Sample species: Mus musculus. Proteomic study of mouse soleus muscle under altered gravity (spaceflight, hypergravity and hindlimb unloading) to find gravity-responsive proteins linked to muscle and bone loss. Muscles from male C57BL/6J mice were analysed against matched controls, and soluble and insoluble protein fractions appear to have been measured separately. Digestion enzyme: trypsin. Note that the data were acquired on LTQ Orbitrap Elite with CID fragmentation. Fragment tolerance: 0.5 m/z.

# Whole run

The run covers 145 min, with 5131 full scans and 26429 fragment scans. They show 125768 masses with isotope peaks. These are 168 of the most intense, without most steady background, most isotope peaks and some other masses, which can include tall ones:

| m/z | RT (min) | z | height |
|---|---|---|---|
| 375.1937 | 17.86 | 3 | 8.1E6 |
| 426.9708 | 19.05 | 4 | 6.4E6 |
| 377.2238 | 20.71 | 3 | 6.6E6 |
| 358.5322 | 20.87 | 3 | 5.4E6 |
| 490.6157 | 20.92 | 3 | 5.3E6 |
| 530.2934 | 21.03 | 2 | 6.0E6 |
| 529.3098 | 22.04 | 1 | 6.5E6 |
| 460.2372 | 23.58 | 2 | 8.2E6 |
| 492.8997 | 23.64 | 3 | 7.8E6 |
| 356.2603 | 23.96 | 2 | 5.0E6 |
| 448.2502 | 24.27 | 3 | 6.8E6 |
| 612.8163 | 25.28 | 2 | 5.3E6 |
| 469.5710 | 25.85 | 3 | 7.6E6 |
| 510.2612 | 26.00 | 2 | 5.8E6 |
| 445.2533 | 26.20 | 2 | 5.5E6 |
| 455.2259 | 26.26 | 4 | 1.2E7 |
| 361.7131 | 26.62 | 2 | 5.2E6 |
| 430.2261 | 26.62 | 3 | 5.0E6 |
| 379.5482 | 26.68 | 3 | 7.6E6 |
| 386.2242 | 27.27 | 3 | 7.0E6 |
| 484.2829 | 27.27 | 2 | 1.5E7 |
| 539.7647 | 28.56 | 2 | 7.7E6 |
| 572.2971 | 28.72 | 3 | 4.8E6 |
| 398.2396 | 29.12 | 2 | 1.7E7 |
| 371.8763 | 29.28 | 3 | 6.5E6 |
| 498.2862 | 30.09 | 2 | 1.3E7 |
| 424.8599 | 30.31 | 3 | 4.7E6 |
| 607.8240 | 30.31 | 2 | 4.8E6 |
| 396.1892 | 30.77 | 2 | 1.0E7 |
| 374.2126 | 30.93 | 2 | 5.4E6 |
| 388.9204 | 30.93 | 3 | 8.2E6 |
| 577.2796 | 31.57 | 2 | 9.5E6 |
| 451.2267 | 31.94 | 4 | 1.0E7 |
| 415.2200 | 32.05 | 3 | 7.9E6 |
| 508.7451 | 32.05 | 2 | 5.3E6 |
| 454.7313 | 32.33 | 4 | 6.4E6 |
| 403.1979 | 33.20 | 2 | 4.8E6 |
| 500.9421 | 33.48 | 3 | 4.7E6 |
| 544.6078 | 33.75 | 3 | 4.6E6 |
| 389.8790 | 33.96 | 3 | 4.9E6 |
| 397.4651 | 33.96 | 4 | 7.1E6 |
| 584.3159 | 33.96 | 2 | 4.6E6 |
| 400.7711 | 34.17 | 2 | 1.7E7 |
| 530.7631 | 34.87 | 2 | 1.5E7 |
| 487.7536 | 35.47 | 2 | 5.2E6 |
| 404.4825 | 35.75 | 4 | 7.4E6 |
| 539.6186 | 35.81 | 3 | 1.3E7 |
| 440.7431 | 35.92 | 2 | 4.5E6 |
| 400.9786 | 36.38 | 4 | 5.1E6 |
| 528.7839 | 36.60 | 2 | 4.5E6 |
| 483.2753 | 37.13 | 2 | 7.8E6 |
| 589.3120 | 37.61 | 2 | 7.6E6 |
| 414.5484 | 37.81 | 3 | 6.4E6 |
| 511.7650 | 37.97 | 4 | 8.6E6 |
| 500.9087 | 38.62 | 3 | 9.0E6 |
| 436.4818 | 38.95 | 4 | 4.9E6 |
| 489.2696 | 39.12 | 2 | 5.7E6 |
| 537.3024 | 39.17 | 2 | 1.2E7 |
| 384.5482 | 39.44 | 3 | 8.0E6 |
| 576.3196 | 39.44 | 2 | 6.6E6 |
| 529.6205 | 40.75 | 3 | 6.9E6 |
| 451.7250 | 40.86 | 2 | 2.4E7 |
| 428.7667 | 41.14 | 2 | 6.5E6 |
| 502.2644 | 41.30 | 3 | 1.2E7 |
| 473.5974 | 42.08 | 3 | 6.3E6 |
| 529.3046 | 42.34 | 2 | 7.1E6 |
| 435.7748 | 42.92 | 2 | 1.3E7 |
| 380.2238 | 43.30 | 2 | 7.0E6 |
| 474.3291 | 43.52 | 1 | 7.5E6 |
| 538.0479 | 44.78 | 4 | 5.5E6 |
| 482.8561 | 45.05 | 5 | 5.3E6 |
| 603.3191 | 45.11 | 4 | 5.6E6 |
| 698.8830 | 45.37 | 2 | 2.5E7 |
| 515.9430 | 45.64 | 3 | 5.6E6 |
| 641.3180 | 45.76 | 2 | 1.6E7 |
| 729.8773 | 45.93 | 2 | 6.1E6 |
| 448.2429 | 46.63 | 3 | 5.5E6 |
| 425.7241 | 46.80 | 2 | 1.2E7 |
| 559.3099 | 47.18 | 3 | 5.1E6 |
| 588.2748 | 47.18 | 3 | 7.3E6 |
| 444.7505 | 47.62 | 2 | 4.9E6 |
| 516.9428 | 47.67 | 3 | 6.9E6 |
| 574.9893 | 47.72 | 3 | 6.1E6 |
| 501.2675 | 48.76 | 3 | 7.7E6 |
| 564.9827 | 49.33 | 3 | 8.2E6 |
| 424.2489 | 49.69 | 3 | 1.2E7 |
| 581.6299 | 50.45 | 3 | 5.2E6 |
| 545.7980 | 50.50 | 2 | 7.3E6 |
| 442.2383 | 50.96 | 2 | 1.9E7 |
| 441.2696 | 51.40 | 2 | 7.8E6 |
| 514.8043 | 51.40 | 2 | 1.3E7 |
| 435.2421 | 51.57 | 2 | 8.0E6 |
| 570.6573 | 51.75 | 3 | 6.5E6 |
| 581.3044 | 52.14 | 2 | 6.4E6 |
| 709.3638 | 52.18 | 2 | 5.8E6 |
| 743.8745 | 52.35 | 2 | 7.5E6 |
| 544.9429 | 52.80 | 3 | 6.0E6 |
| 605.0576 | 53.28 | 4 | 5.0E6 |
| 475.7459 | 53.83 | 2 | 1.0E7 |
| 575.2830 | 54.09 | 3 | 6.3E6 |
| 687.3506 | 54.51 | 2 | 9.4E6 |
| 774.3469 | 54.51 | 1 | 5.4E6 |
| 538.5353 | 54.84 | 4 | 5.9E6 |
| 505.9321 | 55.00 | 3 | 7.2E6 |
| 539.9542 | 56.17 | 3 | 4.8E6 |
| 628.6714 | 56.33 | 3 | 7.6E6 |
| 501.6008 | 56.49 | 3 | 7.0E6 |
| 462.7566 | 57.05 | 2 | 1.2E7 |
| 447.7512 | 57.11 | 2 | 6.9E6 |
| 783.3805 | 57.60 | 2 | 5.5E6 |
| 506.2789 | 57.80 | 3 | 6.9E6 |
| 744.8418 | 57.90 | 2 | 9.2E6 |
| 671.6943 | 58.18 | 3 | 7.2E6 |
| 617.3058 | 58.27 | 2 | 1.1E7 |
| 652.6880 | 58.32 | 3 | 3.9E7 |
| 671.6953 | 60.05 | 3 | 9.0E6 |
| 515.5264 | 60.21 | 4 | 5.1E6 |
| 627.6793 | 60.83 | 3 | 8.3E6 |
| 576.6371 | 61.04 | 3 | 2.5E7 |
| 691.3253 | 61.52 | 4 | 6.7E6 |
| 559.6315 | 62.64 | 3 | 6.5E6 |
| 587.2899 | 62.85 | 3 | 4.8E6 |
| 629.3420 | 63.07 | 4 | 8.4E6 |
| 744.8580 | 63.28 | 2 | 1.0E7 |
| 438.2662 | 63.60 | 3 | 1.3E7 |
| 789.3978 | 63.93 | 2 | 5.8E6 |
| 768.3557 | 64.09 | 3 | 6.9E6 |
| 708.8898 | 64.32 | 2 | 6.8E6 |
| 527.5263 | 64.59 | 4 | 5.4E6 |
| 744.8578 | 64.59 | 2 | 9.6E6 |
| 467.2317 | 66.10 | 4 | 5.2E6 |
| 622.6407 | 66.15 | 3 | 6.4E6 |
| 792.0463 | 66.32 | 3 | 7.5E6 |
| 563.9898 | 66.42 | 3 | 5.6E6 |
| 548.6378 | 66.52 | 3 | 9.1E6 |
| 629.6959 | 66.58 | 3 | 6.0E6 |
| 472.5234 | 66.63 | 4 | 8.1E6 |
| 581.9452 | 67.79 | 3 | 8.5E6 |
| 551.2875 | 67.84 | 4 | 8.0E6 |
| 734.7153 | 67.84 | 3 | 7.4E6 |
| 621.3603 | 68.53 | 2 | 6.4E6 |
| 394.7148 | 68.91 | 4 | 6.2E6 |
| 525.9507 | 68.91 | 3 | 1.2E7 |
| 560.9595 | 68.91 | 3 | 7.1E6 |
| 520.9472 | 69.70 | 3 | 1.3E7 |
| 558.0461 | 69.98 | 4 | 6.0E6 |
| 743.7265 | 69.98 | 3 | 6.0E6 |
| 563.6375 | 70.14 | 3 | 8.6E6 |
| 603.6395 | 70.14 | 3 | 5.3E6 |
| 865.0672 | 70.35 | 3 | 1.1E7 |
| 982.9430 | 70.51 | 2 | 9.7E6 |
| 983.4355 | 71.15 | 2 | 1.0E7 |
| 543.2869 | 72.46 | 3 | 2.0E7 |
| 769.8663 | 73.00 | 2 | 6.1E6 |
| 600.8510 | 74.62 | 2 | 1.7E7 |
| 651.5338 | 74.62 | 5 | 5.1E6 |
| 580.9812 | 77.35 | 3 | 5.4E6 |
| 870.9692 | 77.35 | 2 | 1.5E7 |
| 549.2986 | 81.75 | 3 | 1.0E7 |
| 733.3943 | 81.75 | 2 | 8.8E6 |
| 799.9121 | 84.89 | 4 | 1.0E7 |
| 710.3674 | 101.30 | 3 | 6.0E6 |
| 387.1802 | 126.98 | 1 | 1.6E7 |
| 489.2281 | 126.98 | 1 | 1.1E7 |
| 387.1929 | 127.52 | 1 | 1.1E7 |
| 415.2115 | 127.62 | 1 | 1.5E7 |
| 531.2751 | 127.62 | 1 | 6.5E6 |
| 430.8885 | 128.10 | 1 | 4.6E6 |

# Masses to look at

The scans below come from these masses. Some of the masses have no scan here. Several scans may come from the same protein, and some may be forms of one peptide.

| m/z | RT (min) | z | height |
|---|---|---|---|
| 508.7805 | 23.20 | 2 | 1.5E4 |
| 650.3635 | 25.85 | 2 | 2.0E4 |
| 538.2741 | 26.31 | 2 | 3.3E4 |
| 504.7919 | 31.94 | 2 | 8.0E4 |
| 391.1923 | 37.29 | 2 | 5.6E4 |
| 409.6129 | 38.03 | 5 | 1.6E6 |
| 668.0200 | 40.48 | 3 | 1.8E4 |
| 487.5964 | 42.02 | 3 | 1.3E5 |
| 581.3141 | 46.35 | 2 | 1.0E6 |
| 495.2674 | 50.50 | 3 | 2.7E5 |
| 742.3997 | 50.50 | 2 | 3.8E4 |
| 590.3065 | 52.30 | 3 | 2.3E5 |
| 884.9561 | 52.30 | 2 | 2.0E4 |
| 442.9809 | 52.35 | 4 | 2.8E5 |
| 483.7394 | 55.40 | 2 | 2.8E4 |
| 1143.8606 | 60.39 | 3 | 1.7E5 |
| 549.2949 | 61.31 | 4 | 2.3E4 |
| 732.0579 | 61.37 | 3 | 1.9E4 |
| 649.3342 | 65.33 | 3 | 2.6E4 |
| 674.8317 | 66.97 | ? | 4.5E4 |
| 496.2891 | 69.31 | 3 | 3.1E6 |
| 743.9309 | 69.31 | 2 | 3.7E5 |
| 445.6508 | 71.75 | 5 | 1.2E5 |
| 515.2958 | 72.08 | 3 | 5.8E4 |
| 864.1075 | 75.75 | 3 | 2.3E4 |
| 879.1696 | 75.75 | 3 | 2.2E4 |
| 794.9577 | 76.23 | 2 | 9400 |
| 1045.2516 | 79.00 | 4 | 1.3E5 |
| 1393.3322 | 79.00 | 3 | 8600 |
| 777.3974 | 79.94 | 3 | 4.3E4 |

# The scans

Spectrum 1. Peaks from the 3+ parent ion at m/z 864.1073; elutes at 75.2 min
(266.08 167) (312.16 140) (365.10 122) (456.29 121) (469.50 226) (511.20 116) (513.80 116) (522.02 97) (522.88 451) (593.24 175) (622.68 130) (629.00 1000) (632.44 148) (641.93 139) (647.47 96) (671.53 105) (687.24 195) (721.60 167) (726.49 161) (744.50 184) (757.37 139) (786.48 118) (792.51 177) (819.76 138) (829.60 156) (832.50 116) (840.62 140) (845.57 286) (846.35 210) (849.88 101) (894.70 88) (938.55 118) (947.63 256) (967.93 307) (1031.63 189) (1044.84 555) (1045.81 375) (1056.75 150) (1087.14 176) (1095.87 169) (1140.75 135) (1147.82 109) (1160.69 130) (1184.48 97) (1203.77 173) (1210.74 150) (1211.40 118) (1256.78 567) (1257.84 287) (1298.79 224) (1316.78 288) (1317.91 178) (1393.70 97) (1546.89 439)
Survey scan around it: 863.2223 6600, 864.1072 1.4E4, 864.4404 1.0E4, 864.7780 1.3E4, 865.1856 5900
Peak assignments:
721.60	y6
947.63	y8 +PE
1044.84	y9 +P
522.88	y9²⁺
1256.78	y11 +PD
629.00	y11²⁺
967.93	y17²⁺
1031.63	y18²⁺ +Q
1095.87	y19²⁺ +Q
1210.74	y21²⁺ +TE
845.57	y22³⁺ +L
1546.89	b14
832.50	y7-H2O
1316.78	b12-H2O
1045.81	y9 isotope
1257.84	y11 isotope
1317.91	b12-H2O isotope
Hits:
- GLTEQQTQFTSLPDPPEVEFAKK [0.90]
From: Nebulin (Neb, A0A571BF58)

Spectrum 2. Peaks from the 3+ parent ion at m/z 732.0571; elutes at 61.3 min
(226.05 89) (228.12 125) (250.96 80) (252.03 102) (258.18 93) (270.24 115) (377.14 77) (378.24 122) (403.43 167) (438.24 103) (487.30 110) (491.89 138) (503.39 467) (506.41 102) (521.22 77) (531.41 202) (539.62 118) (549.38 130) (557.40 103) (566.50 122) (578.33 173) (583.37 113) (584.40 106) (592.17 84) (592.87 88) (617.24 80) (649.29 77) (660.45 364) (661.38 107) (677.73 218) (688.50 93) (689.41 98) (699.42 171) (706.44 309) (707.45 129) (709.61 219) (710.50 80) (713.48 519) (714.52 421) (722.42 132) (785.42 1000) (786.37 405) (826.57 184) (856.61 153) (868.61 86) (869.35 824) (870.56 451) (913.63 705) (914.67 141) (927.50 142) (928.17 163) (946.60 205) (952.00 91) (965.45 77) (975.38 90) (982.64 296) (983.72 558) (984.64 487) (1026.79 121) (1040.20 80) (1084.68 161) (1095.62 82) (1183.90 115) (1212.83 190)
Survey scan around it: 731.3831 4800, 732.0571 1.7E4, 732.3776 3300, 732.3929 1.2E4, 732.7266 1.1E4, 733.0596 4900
Peak assignments:
578.33	y5
706.44	y6 +K
869.35	y7 +Y
982.64	y8 +L
491.89	y8²⁺
927.50	y16²⁺
699.42	y18³⁺ +KL
583.37	b5
826.57	b7 +EN
1026.79	b9 +LS
557.40	b10²⁺ +S
1212.83	b11 +V
689.41	y6-NH3
965.45	y8-NH3
1095.62	b10-H2O
228.12	b2 or b4²⁺
707.45	y6 isotope
Hits:
- VKLNQENLSSVLYKENMGK [0.99]
From: Nebulin (Neb, A0A571BF58)

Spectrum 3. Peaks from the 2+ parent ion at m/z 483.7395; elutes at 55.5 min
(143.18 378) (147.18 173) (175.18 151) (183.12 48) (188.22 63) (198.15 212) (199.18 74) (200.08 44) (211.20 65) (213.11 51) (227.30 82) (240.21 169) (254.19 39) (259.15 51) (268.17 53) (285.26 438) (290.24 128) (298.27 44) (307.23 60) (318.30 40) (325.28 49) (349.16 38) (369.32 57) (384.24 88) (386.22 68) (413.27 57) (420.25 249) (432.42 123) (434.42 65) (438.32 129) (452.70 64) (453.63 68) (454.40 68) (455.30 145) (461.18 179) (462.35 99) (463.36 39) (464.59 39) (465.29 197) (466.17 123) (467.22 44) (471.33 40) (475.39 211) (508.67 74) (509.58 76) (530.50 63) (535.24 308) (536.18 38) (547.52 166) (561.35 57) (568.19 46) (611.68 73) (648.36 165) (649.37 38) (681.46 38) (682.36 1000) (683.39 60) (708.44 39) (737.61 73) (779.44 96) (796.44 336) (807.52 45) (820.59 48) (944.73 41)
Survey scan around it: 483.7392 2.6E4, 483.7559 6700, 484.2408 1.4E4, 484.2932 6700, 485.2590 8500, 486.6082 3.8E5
Peak assignments:
147.18	y1 +K
307.23	y2 +C[Carbamidomethyl]
420.25	y3 +L
535.24	y4 +D
682.36	y5 +F
796.44	y6 +N
285.26	b2 +[Carbamidomethyl]-LN
432.42	b3 +F
290.24	y2-NH3
779.44	y6-NH3
143.18	a1
536.18	y4 isotope
683.39	y5 isotope
Hits:
- [Carbamidomethyl]-LNFDLC[Carbamidomethyl]K [0.90]
From: Myosin-binding protein C, slow-type (Mybpc1, A0A571BEN1)

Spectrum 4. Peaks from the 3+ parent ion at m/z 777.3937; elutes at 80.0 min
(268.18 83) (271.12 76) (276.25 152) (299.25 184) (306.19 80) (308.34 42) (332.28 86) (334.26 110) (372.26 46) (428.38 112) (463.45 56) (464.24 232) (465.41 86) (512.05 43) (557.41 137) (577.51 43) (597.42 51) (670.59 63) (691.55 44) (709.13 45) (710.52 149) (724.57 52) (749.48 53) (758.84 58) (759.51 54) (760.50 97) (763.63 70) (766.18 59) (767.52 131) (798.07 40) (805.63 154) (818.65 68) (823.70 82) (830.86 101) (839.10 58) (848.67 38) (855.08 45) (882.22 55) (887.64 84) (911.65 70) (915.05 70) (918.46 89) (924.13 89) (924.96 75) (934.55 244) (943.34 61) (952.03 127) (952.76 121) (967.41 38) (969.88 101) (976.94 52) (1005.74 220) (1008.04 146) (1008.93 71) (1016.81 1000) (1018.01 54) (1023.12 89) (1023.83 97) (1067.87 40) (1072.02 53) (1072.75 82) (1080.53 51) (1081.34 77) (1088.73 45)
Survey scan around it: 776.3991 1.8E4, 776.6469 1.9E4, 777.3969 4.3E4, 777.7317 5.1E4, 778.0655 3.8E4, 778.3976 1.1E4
Peak assignments:
464.24	y4
577.51	y5 +L
691.55	y6 +N
805.63	y7 +N
934.55	y8 +E
1005.74	y9 +A
710.52	y12²⁺ +REE
887.64	y15²⁺ +IQL
952.03	y16²⁺ +E
1016.81	y17²⁺ +E
299.25	b2 +[Carbamidomethyl]-LQ
428.38	b3 +E
557.41	b4 +E
670.59	b5 +I
911.65	b7 +QL
1067.87	b8 +R
763.63	b12²⁺
969.88	b16²⁺
465.41	y4 isotope
Hits:
- [Carbamidomethyl]-LQEEIQLREEAENNLAAFR [0.90]
From: Desmin (Des, P31001)

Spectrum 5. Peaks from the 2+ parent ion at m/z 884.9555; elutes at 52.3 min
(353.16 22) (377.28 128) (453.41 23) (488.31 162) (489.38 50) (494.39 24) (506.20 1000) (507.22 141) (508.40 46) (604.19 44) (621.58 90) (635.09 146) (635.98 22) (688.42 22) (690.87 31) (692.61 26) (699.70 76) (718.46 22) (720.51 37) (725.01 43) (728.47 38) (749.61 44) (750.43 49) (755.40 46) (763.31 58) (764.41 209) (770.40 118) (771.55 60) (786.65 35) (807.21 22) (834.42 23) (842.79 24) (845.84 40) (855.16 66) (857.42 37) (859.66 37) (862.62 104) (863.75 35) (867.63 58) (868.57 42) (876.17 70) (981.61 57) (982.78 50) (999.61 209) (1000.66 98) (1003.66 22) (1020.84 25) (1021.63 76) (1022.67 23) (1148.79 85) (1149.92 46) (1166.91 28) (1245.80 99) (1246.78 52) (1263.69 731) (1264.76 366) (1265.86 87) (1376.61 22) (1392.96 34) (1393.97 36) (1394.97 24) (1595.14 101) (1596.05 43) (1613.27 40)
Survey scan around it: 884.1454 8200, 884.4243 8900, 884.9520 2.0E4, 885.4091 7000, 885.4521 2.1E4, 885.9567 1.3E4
Peak assignments:
377.28	y3 +MAR
506.20	y4 +E
621.58	y5 +D
749.61	y6 +K
862.62	y7 +L
999.61	y8 +H
635.09	y10²⁺ +IR
699.70	y11²⁺ +E
770.40	b6
1020.84	b8 +HL
1148.79	b9 +K
1263.69	b10 +D
1392.96	b11 +E
1595.14	b13 +MA
488.31	y4-H2O
981.61	y8-H2O
1003.66	b8-NH3
1245.80	b10-H2O
876.17	p-H2O²⁺
507.22	y4 isotope
771.55	b6 isotope
863.75	y7 isotope
1000.66	y8 isotope
1149.92	b9 isotope
1264.76	b10 isotope
1393.97	b11 isotope
1596.05	b13 isotope
Hits:
- LEEEIRHLKDEMAR [0.99]
From: Desmin (Des, P31001)

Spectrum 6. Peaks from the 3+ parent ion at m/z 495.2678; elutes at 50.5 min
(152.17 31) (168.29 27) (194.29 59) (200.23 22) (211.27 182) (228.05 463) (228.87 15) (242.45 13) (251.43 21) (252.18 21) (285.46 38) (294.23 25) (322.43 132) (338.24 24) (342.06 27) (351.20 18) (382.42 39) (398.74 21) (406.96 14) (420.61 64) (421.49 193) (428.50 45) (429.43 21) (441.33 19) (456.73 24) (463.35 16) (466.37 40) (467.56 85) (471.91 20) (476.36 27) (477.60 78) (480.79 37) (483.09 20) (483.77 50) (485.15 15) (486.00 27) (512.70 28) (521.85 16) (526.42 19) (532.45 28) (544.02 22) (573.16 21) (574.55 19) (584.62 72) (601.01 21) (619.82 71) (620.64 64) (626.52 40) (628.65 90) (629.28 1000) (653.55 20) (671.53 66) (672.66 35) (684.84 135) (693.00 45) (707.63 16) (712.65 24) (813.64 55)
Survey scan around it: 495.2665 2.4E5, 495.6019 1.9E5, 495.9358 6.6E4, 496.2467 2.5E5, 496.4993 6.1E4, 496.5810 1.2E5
Peak assignments:
322.43	y2 +FR
421.49	y3 +V
584.62	y4 +Y
671.53	y5 +S
544.02	y9²⁺
629.28	y11²⁺ +GL
285.46	b3 +VQG
712.65	b7
813.64	b8 +T
532.45	b10²⁺ +SY
653.55	y5-H2O
684.84	y12-NH3²⁺
211.27	b2-NH3 or y3²⁺
672.66	y5 isotope
Hits:
- VQGLKEGTSYVFR [0.99]
From: Myomesin-1 (Myom1, Q62234)

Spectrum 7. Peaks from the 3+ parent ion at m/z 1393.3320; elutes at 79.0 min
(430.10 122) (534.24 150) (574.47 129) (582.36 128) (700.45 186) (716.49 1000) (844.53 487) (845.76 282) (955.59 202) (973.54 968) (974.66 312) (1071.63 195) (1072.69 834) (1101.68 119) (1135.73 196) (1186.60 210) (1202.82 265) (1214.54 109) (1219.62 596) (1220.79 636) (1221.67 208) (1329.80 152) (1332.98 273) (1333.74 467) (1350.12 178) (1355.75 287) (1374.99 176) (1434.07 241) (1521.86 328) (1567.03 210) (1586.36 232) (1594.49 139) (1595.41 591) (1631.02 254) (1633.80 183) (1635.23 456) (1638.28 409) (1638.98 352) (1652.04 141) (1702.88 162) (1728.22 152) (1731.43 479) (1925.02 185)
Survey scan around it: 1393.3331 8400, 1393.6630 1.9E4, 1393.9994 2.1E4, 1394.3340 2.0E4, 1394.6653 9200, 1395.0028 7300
Peak assignments:
716.49	y7
844.53	y8 +K
973.54	y9 +E
1072.69	y10 +V
1219.62	y11 +F
1332.98	y12 +L
1434.07	y13 +T
1633.80	y15 +LS
1638.28	y31²⁺
1329.80	b25²⁺
955.59	y9-H2O
700.45	b6-H2O
1202.82	y22²⁺ or y11-NH3
1594.49	y30²⁺ or b30-H2O²⁺
974.66	y9 isotope
Hits:
- DSEWSLGESPAGGEEQDKQNANSQLSTLFVEKPQTGSVK [0.90]
From: a variant or close relative of Myosin-binding protein C, slow-type (Mybpc1, A0A571BEN1)

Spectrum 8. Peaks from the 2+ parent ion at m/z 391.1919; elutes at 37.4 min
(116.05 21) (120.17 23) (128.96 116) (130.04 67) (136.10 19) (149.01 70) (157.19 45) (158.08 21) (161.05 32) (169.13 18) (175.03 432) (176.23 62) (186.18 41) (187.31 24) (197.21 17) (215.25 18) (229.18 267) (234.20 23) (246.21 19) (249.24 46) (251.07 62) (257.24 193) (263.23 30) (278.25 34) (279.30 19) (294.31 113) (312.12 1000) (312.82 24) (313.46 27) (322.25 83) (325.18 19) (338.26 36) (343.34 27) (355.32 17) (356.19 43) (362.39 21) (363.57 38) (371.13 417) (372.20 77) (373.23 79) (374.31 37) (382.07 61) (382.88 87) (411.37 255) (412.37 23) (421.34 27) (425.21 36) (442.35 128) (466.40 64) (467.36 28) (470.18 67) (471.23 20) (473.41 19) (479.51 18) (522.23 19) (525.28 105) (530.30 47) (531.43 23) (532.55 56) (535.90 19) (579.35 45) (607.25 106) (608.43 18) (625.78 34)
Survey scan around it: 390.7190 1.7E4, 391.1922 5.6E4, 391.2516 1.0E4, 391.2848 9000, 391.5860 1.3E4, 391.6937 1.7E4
Peak assignments:
371.13	a4
175.03	y1 or b2
312.12	y2 or b3
607.25	y5 or b6
382.88	p-NH3²⁺
Hits:
- SSHSAHR [0.70]
From: Adhesion G-protein coupled receptor D1 (Adgrd1, Q80T32), if the peptide is right

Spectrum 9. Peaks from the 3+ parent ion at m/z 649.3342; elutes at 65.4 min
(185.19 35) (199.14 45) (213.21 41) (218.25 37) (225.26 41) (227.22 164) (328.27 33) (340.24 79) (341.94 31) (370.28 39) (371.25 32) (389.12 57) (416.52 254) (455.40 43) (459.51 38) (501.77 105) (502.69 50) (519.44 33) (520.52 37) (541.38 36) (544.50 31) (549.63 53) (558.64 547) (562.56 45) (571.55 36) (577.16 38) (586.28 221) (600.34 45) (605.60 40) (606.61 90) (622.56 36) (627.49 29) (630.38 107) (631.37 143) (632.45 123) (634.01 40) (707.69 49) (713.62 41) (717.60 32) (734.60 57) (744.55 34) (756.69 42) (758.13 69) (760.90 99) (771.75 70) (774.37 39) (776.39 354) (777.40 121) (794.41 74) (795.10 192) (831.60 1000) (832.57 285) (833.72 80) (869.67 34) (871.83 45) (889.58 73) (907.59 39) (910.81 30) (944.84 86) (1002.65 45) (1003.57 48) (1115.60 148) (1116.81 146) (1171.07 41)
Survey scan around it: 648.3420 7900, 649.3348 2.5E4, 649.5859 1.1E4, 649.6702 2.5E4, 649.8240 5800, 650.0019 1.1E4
Peak assignments:
218.25	y2 +AK
459.51	y4 +IQ
606.61	y5 +F
734.60	y6 +Q
831.60	y7 +P
416.52	y7²⁺
944.84	y8 +L
586.28	y10²⁺ +PE
776.39	b6
1002.65	b8 +PE
501.77	b8²⁺
1115.60	b9 +L
558.64	b9²⁺
744.55	b12²⁺ +PQF
777.40	b6 isotope
832.57	y7 isotope
Hits:
- HKYTMDPELPQFIQAK [0.90]
From: Nebulin (Neb, A0A571BF58)

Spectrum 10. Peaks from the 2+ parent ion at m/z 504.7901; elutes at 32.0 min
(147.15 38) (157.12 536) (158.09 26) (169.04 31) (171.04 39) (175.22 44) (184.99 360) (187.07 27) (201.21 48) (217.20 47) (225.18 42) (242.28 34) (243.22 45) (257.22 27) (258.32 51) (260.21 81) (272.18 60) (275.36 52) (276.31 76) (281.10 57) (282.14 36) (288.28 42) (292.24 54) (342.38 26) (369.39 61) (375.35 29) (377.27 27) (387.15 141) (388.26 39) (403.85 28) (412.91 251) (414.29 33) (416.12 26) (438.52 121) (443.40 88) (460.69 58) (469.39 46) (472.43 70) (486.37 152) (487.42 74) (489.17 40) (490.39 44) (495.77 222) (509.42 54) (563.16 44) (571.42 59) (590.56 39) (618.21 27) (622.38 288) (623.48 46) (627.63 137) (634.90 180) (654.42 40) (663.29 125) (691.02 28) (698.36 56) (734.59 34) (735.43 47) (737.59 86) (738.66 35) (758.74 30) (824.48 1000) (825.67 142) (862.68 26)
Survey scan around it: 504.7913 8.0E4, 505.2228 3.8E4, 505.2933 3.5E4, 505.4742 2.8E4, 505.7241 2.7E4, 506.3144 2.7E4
Peak assignments:
147.15	y1 +K
275.36	y2 +K
438.52	y3 +Y
509.42	y4 +A
622.38	y5 +I
737.59	y6 +D
824.48	y7 +S
412.91	y7²⁺
184.99	b2 +AL
272.18	b3 +S
387.15	b4 +D
571.42	b6 +IA
257.22	y2-H2O
157.12	a2
495.77	p-H2O²⁺
388.26	b4 isotope
623.48	y5 isotope
738.66	y6 isotope
825.67	y7 isotope
Hits:
- ALSDIAYKK [0.99]
From: Nebulin (Neb, A0A571BF58)

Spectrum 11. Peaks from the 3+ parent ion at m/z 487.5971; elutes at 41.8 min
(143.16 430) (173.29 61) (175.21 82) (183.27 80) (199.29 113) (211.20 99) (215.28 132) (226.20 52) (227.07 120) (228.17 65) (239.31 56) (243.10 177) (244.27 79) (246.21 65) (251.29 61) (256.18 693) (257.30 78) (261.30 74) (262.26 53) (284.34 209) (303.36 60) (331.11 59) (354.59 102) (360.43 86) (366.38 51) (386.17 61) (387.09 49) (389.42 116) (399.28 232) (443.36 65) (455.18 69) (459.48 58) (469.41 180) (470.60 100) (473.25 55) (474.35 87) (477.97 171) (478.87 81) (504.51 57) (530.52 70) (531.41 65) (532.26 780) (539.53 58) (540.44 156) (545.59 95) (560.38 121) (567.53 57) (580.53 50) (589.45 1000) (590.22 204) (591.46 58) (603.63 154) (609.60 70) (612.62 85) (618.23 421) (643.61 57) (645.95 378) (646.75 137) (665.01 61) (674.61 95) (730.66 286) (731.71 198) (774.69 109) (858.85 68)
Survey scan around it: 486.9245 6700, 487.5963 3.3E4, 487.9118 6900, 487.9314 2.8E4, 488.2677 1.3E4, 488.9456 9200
Peak assignments:
261.30	y3 +GGK
389.42	y4 +K
504.51	y5 +D
603.63	y6 +V
532.26	y10²⁺
589.45	y11²⁺ +D
645.95	y12²⁺ +L
284.34	b2 +[Carbamidomethyl]-IL
399.28	b3 +D
567.53	b5 +PA
730.66	b6 +Y
143.16	a1
256.18	a2
Hits:
- [Carbamidomethyl]-ILDPAYQVDKGGK [0.70]
From: Myosin-binding protein C, slow-type (Mybpc1, A0A571BEN1), if the peptide is right

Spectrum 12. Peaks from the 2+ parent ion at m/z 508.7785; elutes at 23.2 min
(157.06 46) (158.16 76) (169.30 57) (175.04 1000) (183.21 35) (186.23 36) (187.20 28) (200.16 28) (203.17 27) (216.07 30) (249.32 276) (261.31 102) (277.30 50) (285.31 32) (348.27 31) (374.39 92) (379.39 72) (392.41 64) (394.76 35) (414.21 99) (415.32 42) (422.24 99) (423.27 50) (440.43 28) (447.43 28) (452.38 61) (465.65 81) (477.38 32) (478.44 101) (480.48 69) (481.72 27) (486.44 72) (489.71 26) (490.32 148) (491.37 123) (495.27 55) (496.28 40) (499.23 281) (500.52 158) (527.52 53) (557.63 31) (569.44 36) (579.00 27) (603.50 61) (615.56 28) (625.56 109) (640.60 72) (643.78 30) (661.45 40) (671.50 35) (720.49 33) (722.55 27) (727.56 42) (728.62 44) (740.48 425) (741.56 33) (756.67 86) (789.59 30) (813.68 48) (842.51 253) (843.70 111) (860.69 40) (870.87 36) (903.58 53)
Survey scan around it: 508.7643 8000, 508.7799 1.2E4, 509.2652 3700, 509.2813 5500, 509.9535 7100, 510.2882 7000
Peak assignments:
175.04	y1 +R
490.32	y4 +LSD
603.50	y5 +I
789.59	y7 +GE
285.31	b3 +RAG
414.21	b4 +E
527.52	b5 +I
640.60	b6 +L
727.56	b7 +S
842.51	b8 +D
158.16	y1-NH3
200.16	a2
843.70	b8 isotope
Hits:
- RAGEILSDR [0.99]
From: Nebulin (Neb, A0A571BF58)

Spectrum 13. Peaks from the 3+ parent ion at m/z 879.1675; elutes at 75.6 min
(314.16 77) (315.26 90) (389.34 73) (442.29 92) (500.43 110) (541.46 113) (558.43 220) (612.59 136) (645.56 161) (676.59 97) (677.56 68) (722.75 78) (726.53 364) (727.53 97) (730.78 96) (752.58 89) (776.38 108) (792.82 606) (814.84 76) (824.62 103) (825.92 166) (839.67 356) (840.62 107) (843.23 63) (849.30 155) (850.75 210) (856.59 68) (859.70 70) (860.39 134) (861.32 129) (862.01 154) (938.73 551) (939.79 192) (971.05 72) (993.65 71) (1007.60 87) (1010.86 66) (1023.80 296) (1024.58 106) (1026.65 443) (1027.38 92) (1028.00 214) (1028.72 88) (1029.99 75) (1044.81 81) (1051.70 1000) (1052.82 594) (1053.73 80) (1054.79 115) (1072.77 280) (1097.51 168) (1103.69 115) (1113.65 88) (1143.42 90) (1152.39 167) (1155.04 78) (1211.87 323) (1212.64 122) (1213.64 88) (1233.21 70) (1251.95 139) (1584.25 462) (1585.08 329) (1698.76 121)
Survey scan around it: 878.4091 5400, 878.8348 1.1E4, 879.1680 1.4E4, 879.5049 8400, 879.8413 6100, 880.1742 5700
Peak assignments:
676.59	y5
1026.65	y8 +PRP
1211.87	y10 +GK
792.82	y13²⁺ +PFQ[Deamidated]
612.59	b6
726.53	b7 +N
839.67	b8 +L
938.73	b9 +V
1051.70	b10 +I
1152.39	b21²⁺
315.26	y2-H2O
1143.42	b21-H2O²⁺
1023.80	a10
727.53	b7 isotope
840.62	b8 isotope
939.79	b9 isotope
1052.82	b10 isotope
Hits:
- RVGEAVNLVIPFQ[Deamidated]GKPRPELTWK [0.50]
- RVGEAVNLVIPFQGKPRPELTWK selected as M+1 [0.40]
From: Myosin-binding protein C, slow-type (Mybpc1, A0A571BEN1)

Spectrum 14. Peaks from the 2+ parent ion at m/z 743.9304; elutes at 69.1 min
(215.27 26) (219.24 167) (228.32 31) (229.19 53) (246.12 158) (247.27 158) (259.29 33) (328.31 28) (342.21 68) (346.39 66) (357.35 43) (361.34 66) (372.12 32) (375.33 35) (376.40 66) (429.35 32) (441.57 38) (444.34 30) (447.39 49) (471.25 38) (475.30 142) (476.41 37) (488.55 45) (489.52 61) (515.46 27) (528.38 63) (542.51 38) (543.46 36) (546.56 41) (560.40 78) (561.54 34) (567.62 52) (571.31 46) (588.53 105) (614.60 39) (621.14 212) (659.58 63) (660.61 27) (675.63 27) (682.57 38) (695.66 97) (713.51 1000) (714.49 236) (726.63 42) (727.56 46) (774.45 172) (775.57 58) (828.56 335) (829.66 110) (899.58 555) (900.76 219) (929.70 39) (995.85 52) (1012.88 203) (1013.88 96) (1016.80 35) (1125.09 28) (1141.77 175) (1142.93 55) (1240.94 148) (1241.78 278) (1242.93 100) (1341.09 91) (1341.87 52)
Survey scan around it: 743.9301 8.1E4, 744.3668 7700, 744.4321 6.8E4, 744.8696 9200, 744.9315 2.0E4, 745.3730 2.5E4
Peak assignments:
246.12	y2 +VK
375.33	y3 +E
488.55	y4 +L
713.51	y6 +PK
828.56	y7 +D
899.58	y8 +A
1012.88	y9 +L
1141.77	y10 +E
1240.94	y11 +V
621.14	y11²⁺
346.39	b3 +FVV
475.30	b4 +E
588.53	b5 +L
659.58	b6 +A
774.45	b7 +D
1241.78	b11
1341.09	b12 +V
228.32	y2-H2O
695.66	y6-H2O
328.31	b3-H2O
219.24	a2
447.39	a4
560.40	a5
476.41	b4 isotope
660.61	b6 isotope
714.49	y6 isotope
775.57	b7 isotope
829.66	y7 isotope
900.76	y8 isotope
1013.88	y9 isotope
1142.93	y10 isotope
1242.93	b11 isotope
Hits:
- FVVELADPKLEVK [0.99]
From: Myosin-binding protein C, slow-type (Mybpc1, A0A571BEN1)

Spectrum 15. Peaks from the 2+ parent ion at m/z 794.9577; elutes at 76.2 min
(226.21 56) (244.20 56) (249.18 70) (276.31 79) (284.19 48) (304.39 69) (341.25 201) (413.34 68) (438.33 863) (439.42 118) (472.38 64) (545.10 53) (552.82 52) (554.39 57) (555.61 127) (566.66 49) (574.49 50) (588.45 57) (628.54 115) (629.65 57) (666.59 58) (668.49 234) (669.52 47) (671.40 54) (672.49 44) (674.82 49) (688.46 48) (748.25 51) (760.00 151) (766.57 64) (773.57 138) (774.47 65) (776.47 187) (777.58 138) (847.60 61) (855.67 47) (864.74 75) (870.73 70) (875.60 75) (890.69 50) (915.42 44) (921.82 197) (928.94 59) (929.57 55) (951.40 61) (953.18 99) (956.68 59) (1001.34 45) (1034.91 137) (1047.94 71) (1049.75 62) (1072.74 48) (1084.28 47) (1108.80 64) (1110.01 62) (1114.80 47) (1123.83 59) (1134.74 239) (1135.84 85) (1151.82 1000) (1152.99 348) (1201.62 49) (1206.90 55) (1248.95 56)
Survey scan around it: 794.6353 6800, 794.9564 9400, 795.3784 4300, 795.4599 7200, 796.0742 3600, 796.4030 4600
Peak assignments:
244.20	y2 +PK
341.25	y3 +P
438.33	y4 +P
921.82	y9
1034.91	y10 +I
555.61	b4
668.49	b5 +I
864.74	b7 +PV
1151.82	b10 +TGE
1248.95	b11 +P
847.60	b7-NH3
1134.74	b10-NH3
1123.83	a10
439.42	y4 isotope
669.52	b5 isotope
1135.84	b10-NH3 isotope
1152.99	b10 isotope
Hits:
- [Carbamyl]-LRLEIPVTGEPPPK [0.30]
From: Myosin-binding protein C, slow-type (Mybpc1, A0A571BEN1), if the peptide is right

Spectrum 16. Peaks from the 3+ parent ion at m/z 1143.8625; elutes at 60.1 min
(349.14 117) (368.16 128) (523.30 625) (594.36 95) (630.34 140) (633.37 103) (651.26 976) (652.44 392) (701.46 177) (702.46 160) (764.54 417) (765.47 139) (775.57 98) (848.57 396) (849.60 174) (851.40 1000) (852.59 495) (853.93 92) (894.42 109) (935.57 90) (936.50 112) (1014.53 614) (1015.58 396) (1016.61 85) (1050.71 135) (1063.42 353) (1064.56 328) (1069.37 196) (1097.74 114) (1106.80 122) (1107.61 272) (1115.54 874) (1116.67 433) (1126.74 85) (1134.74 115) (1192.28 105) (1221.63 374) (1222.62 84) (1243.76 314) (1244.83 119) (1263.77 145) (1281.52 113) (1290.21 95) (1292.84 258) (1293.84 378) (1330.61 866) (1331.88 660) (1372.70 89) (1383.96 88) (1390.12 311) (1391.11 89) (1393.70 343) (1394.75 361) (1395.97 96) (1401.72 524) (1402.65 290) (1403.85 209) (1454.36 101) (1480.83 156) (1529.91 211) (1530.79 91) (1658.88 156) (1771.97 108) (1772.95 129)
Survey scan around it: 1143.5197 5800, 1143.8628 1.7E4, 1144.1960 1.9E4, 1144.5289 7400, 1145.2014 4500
Peak assignments:
349.14	y3 +SSR
523.30	y5 +SS
594.36	y6 +A
651.26	y7 +G
764.54	y8 +L
851.40	y9 +S
1014.53	y10 +Y
1115.54	y11 +T
1243.76	y12 +Q
1330.61	y13 +S
1401.72	y14 +A
1529.91	y15 +Q
1069.37	y20²⁺
630.34	b5
701.46	b6 +A
848.57	b7 +F
935.57	b8 +S
1063.42	b9 +Q
1134.74	b10 +A
1221.63	b11 +S
1292.84	b12 +A
1393.70	b13 +T
1480.83	b14 +S
1771.97	b16 +YQ
1390.12	b25²⁺
633.37	y7-H2O
652.44	y7 isotope
765.47	y8 isotope
849.60	b7 isotope
852.59	y9 isotope
1015.58	y10 isotope
1116.67	y11 isotope
1222.62	b11 isotope
1244.83	y12 isotope
1394.75	b13 isotope
1402.65	y14 isotope
1530.79	y15 isotope
1772.95	b16 isotope
Hits:
- RQESEAFSQASATSYQQQASQTYSLGASSSSR selected as M+1 [0.45]
- RQESEAFSQASATSYQQ[Deamidated]QASQTYSLGASSSSR [0.25]
- RQESEAFSQASATSYQ[Deamidated]QQASQTYSLGASSSSR [0.15]
- RQESEAFSQASATSYQQQ[Deamidated]ASQTYSLGASSSSR [0.05]
From: Myomesin-1 (Myom1, Q62234)

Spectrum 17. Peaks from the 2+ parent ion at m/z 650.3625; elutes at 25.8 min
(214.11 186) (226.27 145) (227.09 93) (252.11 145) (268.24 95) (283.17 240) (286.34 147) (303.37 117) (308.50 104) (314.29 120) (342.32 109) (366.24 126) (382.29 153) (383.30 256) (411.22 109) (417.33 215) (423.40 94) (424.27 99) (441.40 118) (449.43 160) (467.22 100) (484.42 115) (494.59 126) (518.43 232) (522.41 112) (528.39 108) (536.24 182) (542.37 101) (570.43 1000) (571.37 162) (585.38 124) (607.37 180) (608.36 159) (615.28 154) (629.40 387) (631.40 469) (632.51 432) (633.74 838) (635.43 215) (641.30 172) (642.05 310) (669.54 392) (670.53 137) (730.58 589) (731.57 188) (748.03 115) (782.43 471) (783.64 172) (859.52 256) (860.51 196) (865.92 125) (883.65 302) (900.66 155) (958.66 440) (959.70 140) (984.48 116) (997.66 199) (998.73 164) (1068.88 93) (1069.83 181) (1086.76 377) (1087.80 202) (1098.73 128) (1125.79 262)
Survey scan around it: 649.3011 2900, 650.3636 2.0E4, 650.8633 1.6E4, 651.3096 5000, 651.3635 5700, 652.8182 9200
Peak assignments:
303.37	y2 +QR
417.33	y3 +N
518.43	y4 +T
631.40	y5 +L
730.58	y6 +V
859.52	y7 +E
958.66	y8 +V
1086.76	y9 +Q
214.11	b1 +[Carbamidomethyl]-R
342.32	b2 +Q
441.40	b3 +V
570.43	b4 +E
669.54	b5 +V
782.43	b6 +L
883.65	b7 +T
997.66	b8 +N
1125.79	b9 +Q
423.40	b3-H2O
424.27	b3-NH3
314.29	a2
542.37	a4
571.37	b4 isotope
670.53	b5 isotope
731.57	y6 isotope
959.70	y8 isotope
1087.80	y9 isotope
Hits:
- [Carbamidomethyl]-RQVEVLTNQR [0.90]
From: Desmin (Des, P31001)

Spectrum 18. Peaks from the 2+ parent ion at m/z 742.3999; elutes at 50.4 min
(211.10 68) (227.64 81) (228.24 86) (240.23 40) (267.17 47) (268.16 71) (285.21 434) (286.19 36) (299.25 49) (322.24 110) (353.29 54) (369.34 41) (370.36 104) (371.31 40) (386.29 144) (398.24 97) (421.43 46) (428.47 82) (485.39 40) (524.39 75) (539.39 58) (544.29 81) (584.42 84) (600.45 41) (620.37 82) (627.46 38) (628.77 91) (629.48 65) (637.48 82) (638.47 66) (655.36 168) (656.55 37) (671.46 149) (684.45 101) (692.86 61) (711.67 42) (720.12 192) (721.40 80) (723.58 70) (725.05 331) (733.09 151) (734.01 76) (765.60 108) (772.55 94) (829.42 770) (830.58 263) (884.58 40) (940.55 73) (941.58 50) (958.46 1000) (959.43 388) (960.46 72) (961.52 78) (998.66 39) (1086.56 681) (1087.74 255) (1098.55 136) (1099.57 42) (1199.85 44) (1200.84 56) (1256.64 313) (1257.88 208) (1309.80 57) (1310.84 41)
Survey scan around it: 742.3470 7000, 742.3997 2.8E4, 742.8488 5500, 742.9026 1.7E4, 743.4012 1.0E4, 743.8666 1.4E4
Same neutral mass as scan 6, at another charge and at about the same time. Recurring here: that scan's b3, y2, y4 and y5.
Peak assignments:
322.24	y2 +FR
584.42	y4 +YV
671.46	y5 +S
772.55	y6 +T
829.42	y7 +G
958.46	y8 +E
1086.56	y9 +K
600.45	y10²⁺ +L
1256.64	y11 +G
628.77	y11²⁺
692.86	y12²⁺ +Q
228.24	b2 +VQ
285.21	b3 +G
398.24	b4 +L
655.36	b6 +KE
1309.80	b12
940.55	y8-H2O
211.10	b2-NH3
267.17	b3-H2O
268.16	b3-NH3
637.48	b6-H2O
370.36	a4
627.46	a6
656.55	b6 isotope
830.58	y7 isotope
941.58	y8-H2O isotope
959.43	y8 isotope
1087.74	y9 isotope
1310.84	b12 isotope
Hits:
- VQGLKEGTSYVFR [0.99]
From: Myomesin-1 (Myom1, Q62234)

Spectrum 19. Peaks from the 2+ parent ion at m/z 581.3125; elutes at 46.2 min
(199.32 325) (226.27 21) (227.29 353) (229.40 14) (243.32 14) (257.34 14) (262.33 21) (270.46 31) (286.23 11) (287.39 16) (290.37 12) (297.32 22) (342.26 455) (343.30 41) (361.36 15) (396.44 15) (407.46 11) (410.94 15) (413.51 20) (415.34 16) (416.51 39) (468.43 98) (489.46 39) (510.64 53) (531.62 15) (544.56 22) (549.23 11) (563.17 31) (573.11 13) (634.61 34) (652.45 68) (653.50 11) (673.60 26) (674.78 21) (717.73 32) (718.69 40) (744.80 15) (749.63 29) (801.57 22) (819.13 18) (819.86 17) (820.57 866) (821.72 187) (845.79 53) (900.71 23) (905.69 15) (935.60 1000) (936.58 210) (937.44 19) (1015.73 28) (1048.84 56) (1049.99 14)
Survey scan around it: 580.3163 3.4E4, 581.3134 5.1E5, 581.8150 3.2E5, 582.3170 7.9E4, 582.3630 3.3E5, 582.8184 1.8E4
Peak assignments:
262.33	y2 +DK
489.46	y4 +QV
652.45	y5 +Y
820.57	y7 +PA
935.60	y8 +D
468.43	y8²⁺
1048.84	y9 +L
227.29	b2 +IL
342.26	b3 +D
510.64	b5 +PA
673.60	b6 +Y
801.57	b7 +Q
900.71	b8 +V
1015.73	b9 +D
634.61	y5-H2O
199.32	a2
653.50	y5 isotope
821.72	y7 isotope
936.58	y8 isotope
1049.99	y9 isotope
Hits:
- ILDPAYQVDK [0.99]
From: Myosin-binding protein C, slow-type (Mybpc1, A0A571BEN1)

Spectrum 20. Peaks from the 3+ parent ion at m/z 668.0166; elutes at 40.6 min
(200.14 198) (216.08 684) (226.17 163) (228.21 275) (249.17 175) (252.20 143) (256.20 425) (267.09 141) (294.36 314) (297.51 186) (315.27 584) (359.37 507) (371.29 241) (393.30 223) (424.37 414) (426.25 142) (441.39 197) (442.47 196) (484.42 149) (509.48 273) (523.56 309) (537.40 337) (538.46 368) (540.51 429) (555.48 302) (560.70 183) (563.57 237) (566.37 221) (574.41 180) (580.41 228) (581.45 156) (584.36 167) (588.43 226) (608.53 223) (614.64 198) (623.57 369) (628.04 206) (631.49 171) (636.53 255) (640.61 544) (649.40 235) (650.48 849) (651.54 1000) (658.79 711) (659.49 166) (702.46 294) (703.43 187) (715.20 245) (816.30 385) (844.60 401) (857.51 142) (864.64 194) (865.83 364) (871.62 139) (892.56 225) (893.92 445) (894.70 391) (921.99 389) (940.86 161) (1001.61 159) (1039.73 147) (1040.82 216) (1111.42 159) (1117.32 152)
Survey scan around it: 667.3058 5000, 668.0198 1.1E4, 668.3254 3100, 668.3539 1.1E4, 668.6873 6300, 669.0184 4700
Peak assignments:
359.37	y3 +ALR
588.43	y5 +ND
702.46	y6 +N
636.53	y11²⁺
844.60	y15²⁺
893.92	y16²⁺ +V
216.08	b2 +SK
315.27	b3 +V
563.57	y15³⁺ or y10-H2O²⁺
1001.61	y8 or b10
Hits:
- SKVSDLTQAANK[Carbamidomethyl]NNDALR [0.15]
- SKVSD[Carbamidomethyl]LTQAANKNNDALR [0.15]
From: Desmin (Des, P31001), if the peptide is right

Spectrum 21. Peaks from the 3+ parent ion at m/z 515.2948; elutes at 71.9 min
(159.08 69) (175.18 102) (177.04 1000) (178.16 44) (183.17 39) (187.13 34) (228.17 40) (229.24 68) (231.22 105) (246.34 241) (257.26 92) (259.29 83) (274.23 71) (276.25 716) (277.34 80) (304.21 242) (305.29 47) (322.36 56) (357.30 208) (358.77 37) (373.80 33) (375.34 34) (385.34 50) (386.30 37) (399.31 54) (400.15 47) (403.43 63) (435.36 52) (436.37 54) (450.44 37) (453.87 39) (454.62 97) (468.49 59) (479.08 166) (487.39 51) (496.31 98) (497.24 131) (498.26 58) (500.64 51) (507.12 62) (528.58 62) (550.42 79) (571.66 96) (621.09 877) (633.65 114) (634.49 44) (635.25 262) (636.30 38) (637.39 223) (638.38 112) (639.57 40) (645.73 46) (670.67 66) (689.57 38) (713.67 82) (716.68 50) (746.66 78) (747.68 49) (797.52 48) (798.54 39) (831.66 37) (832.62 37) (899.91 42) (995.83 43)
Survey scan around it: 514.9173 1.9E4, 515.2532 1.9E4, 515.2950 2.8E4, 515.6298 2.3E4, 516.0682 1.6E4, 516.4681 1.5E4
Compared with scan 14, the neutral mass is about 57.02 Da heavier. The peaks in common include scan 14's y2, y6 and y11²⁺. Shifted by that mass: that scan's b3 to 403.43, b6 to 716.68, b7 to 831.66.
Peak assignments:
246.34	y2 +VK
713.67	y6
450.44	y8²⁺ +AD
507.12	y9²⁺ +L
571.66	y10²⁺ +E
621.09	y11²⁺ +V
670.67	y12²⁺ +V
304.21	b2 +[Carbamidomethyl]-FV
403.43	b3 +V
716.68	b6 +ELA
831.66	b7 +D
229.24	y2-NH3
385.34	b3-H2O
177.04	a1
276.25	a2
357.30	y6²⁺ or y3-H2O
Hits:
- [Carbamidomethyl]-FVVELADPKLEVK [0.75]
From: Myosin-binding protein C, slow-type (Mybpc1, A0A571BEN1), if the peptide is right

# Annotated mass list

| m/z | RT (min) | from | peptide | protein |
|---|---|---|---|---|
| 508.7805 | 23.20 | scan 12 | RAGEILSDR | Neb |
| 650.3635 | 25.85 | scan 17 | [Carbamidomethyl]-RQVEVLTNQR | Des |
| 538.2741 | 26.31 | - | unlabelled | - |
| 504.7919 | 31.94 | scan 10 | ALSDIAYKK | Neb |
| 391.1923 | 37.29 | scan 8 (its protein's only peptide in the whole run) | SSHSAHR (uncertain) | Adgrd1, if the peptide is right (rests on one peptide) |
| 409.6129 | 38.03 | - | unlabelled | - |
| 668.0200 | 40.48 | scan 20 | SKVSDLTQAANK[Carbamidomethyl]NNDALR (only a guess) | Des, if the peptide is right |
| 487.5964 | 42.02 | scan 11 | [Carbamidomethyl]-ILDPAYQVDKGGK (uncertain) | Mybpc1, if the peptide is right |
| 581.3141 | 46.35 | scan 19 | ILDPAYQVDK | Mybpc1 |
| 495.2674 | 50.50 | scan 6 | VQGLKEGTSYVFR | Myom1 |
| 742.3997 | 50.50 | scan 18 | VQGLKEGTSYVFR | Myom1 |
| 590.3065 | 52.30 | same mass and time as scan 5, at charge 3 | LEEEIRHLKDEMAR | Des |
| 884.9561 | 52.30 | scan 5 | LEEEIRHLKDEMAR | Des |
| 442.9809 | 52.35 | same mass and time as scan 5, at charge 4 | LEEEIRHLKDEMAR | Des |
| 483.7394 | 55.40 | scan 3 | [Carbamidomethyl]-LNFDLC[Carbamidomethyl]K | Mybpc1 |
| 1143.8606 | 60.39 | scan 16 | RQESEAFSQASATSYQQQASQTYSLGASSSSR selected as M+1 (modification uncertain) | Myom1 |
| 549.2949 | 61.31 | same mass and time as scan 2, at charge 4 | VKLNQENLSSVLYKENMGK | Neb |
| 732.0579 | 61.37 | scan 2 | VKLNQENLSSVLYKENMGK | Neb |
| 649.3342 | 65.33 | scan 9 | HKYTMDPELPQFIQAK | Neb |
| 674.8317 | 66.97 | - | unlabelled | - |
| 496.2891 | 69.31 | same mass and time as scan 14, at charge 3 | FVVELADPKLEVK | Mybpc1 |
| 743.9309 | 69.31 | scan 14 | FVVELADPKLEVK | Mybpc1 |
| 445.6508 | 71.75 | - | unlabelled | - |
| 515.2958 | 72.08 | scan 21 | [Carbamidomethyl]-FVVELADPKLEVK (uncertain) | Mybpc1, if the peptide is right |
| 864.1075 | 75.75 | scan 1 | GLTEQQTQFTSLPDPPEVEFAKK | Neb |
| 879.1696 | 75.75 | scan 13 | RVGEAVNLVIPFQ[Deamidated]GKPRPELTWK (uncertain) | Mybpc1 |
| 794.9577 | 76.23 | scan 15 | [Carbamyl]-LRLEIPVTGEPPPK (only a guess) | Mybpc1, if the peptide is right |
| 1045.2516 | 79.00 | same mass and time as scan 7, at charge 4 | DSEWSLGESPAGGEEQDKQNANSQLSTLFVEKPQTGSVK | a variant or close relative of Mybpc1 |
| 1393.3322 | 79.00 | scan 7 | DSEWSLGESPAGGEEQDKQNANSQLSTLFVEKPQTGSVK | a variant or close relative of Mybpc1 |
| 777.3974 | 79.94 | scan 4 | [Carbamidomethyl]-LQEEIQLREEAENNLAAFR | Des |

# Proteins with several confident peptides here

- Scans 1, 2, 9, 10 and 12: 5 peptides of Nebulin (Neb, A0A571BF58). These scans cover residues 231-262, 1509-1524, 3890-3898 and 7118-7136 of its 7523 residues.
- Scans 3, 7, 13, 14 and 19: 5 peptides of Myosin-binding protein C, slow-type (Mybpc1, A0A571BEN1) or of its close relatives. Scans 11, 15 and 21 may belong here too.
- Scans 4, 5 and 17: 3 peptides of Desmin (Des, P31001). These scans cover residues 163-172, 193-211 and 369-382 of its 469 residues. Scan 20 may belong here too.
- Scans 6, 16 and 18: 2 peptides of Myomesin-1 (Myom1, Q62234). These scans cover residues 55-86 and 1084-1096 of its 1667 residues.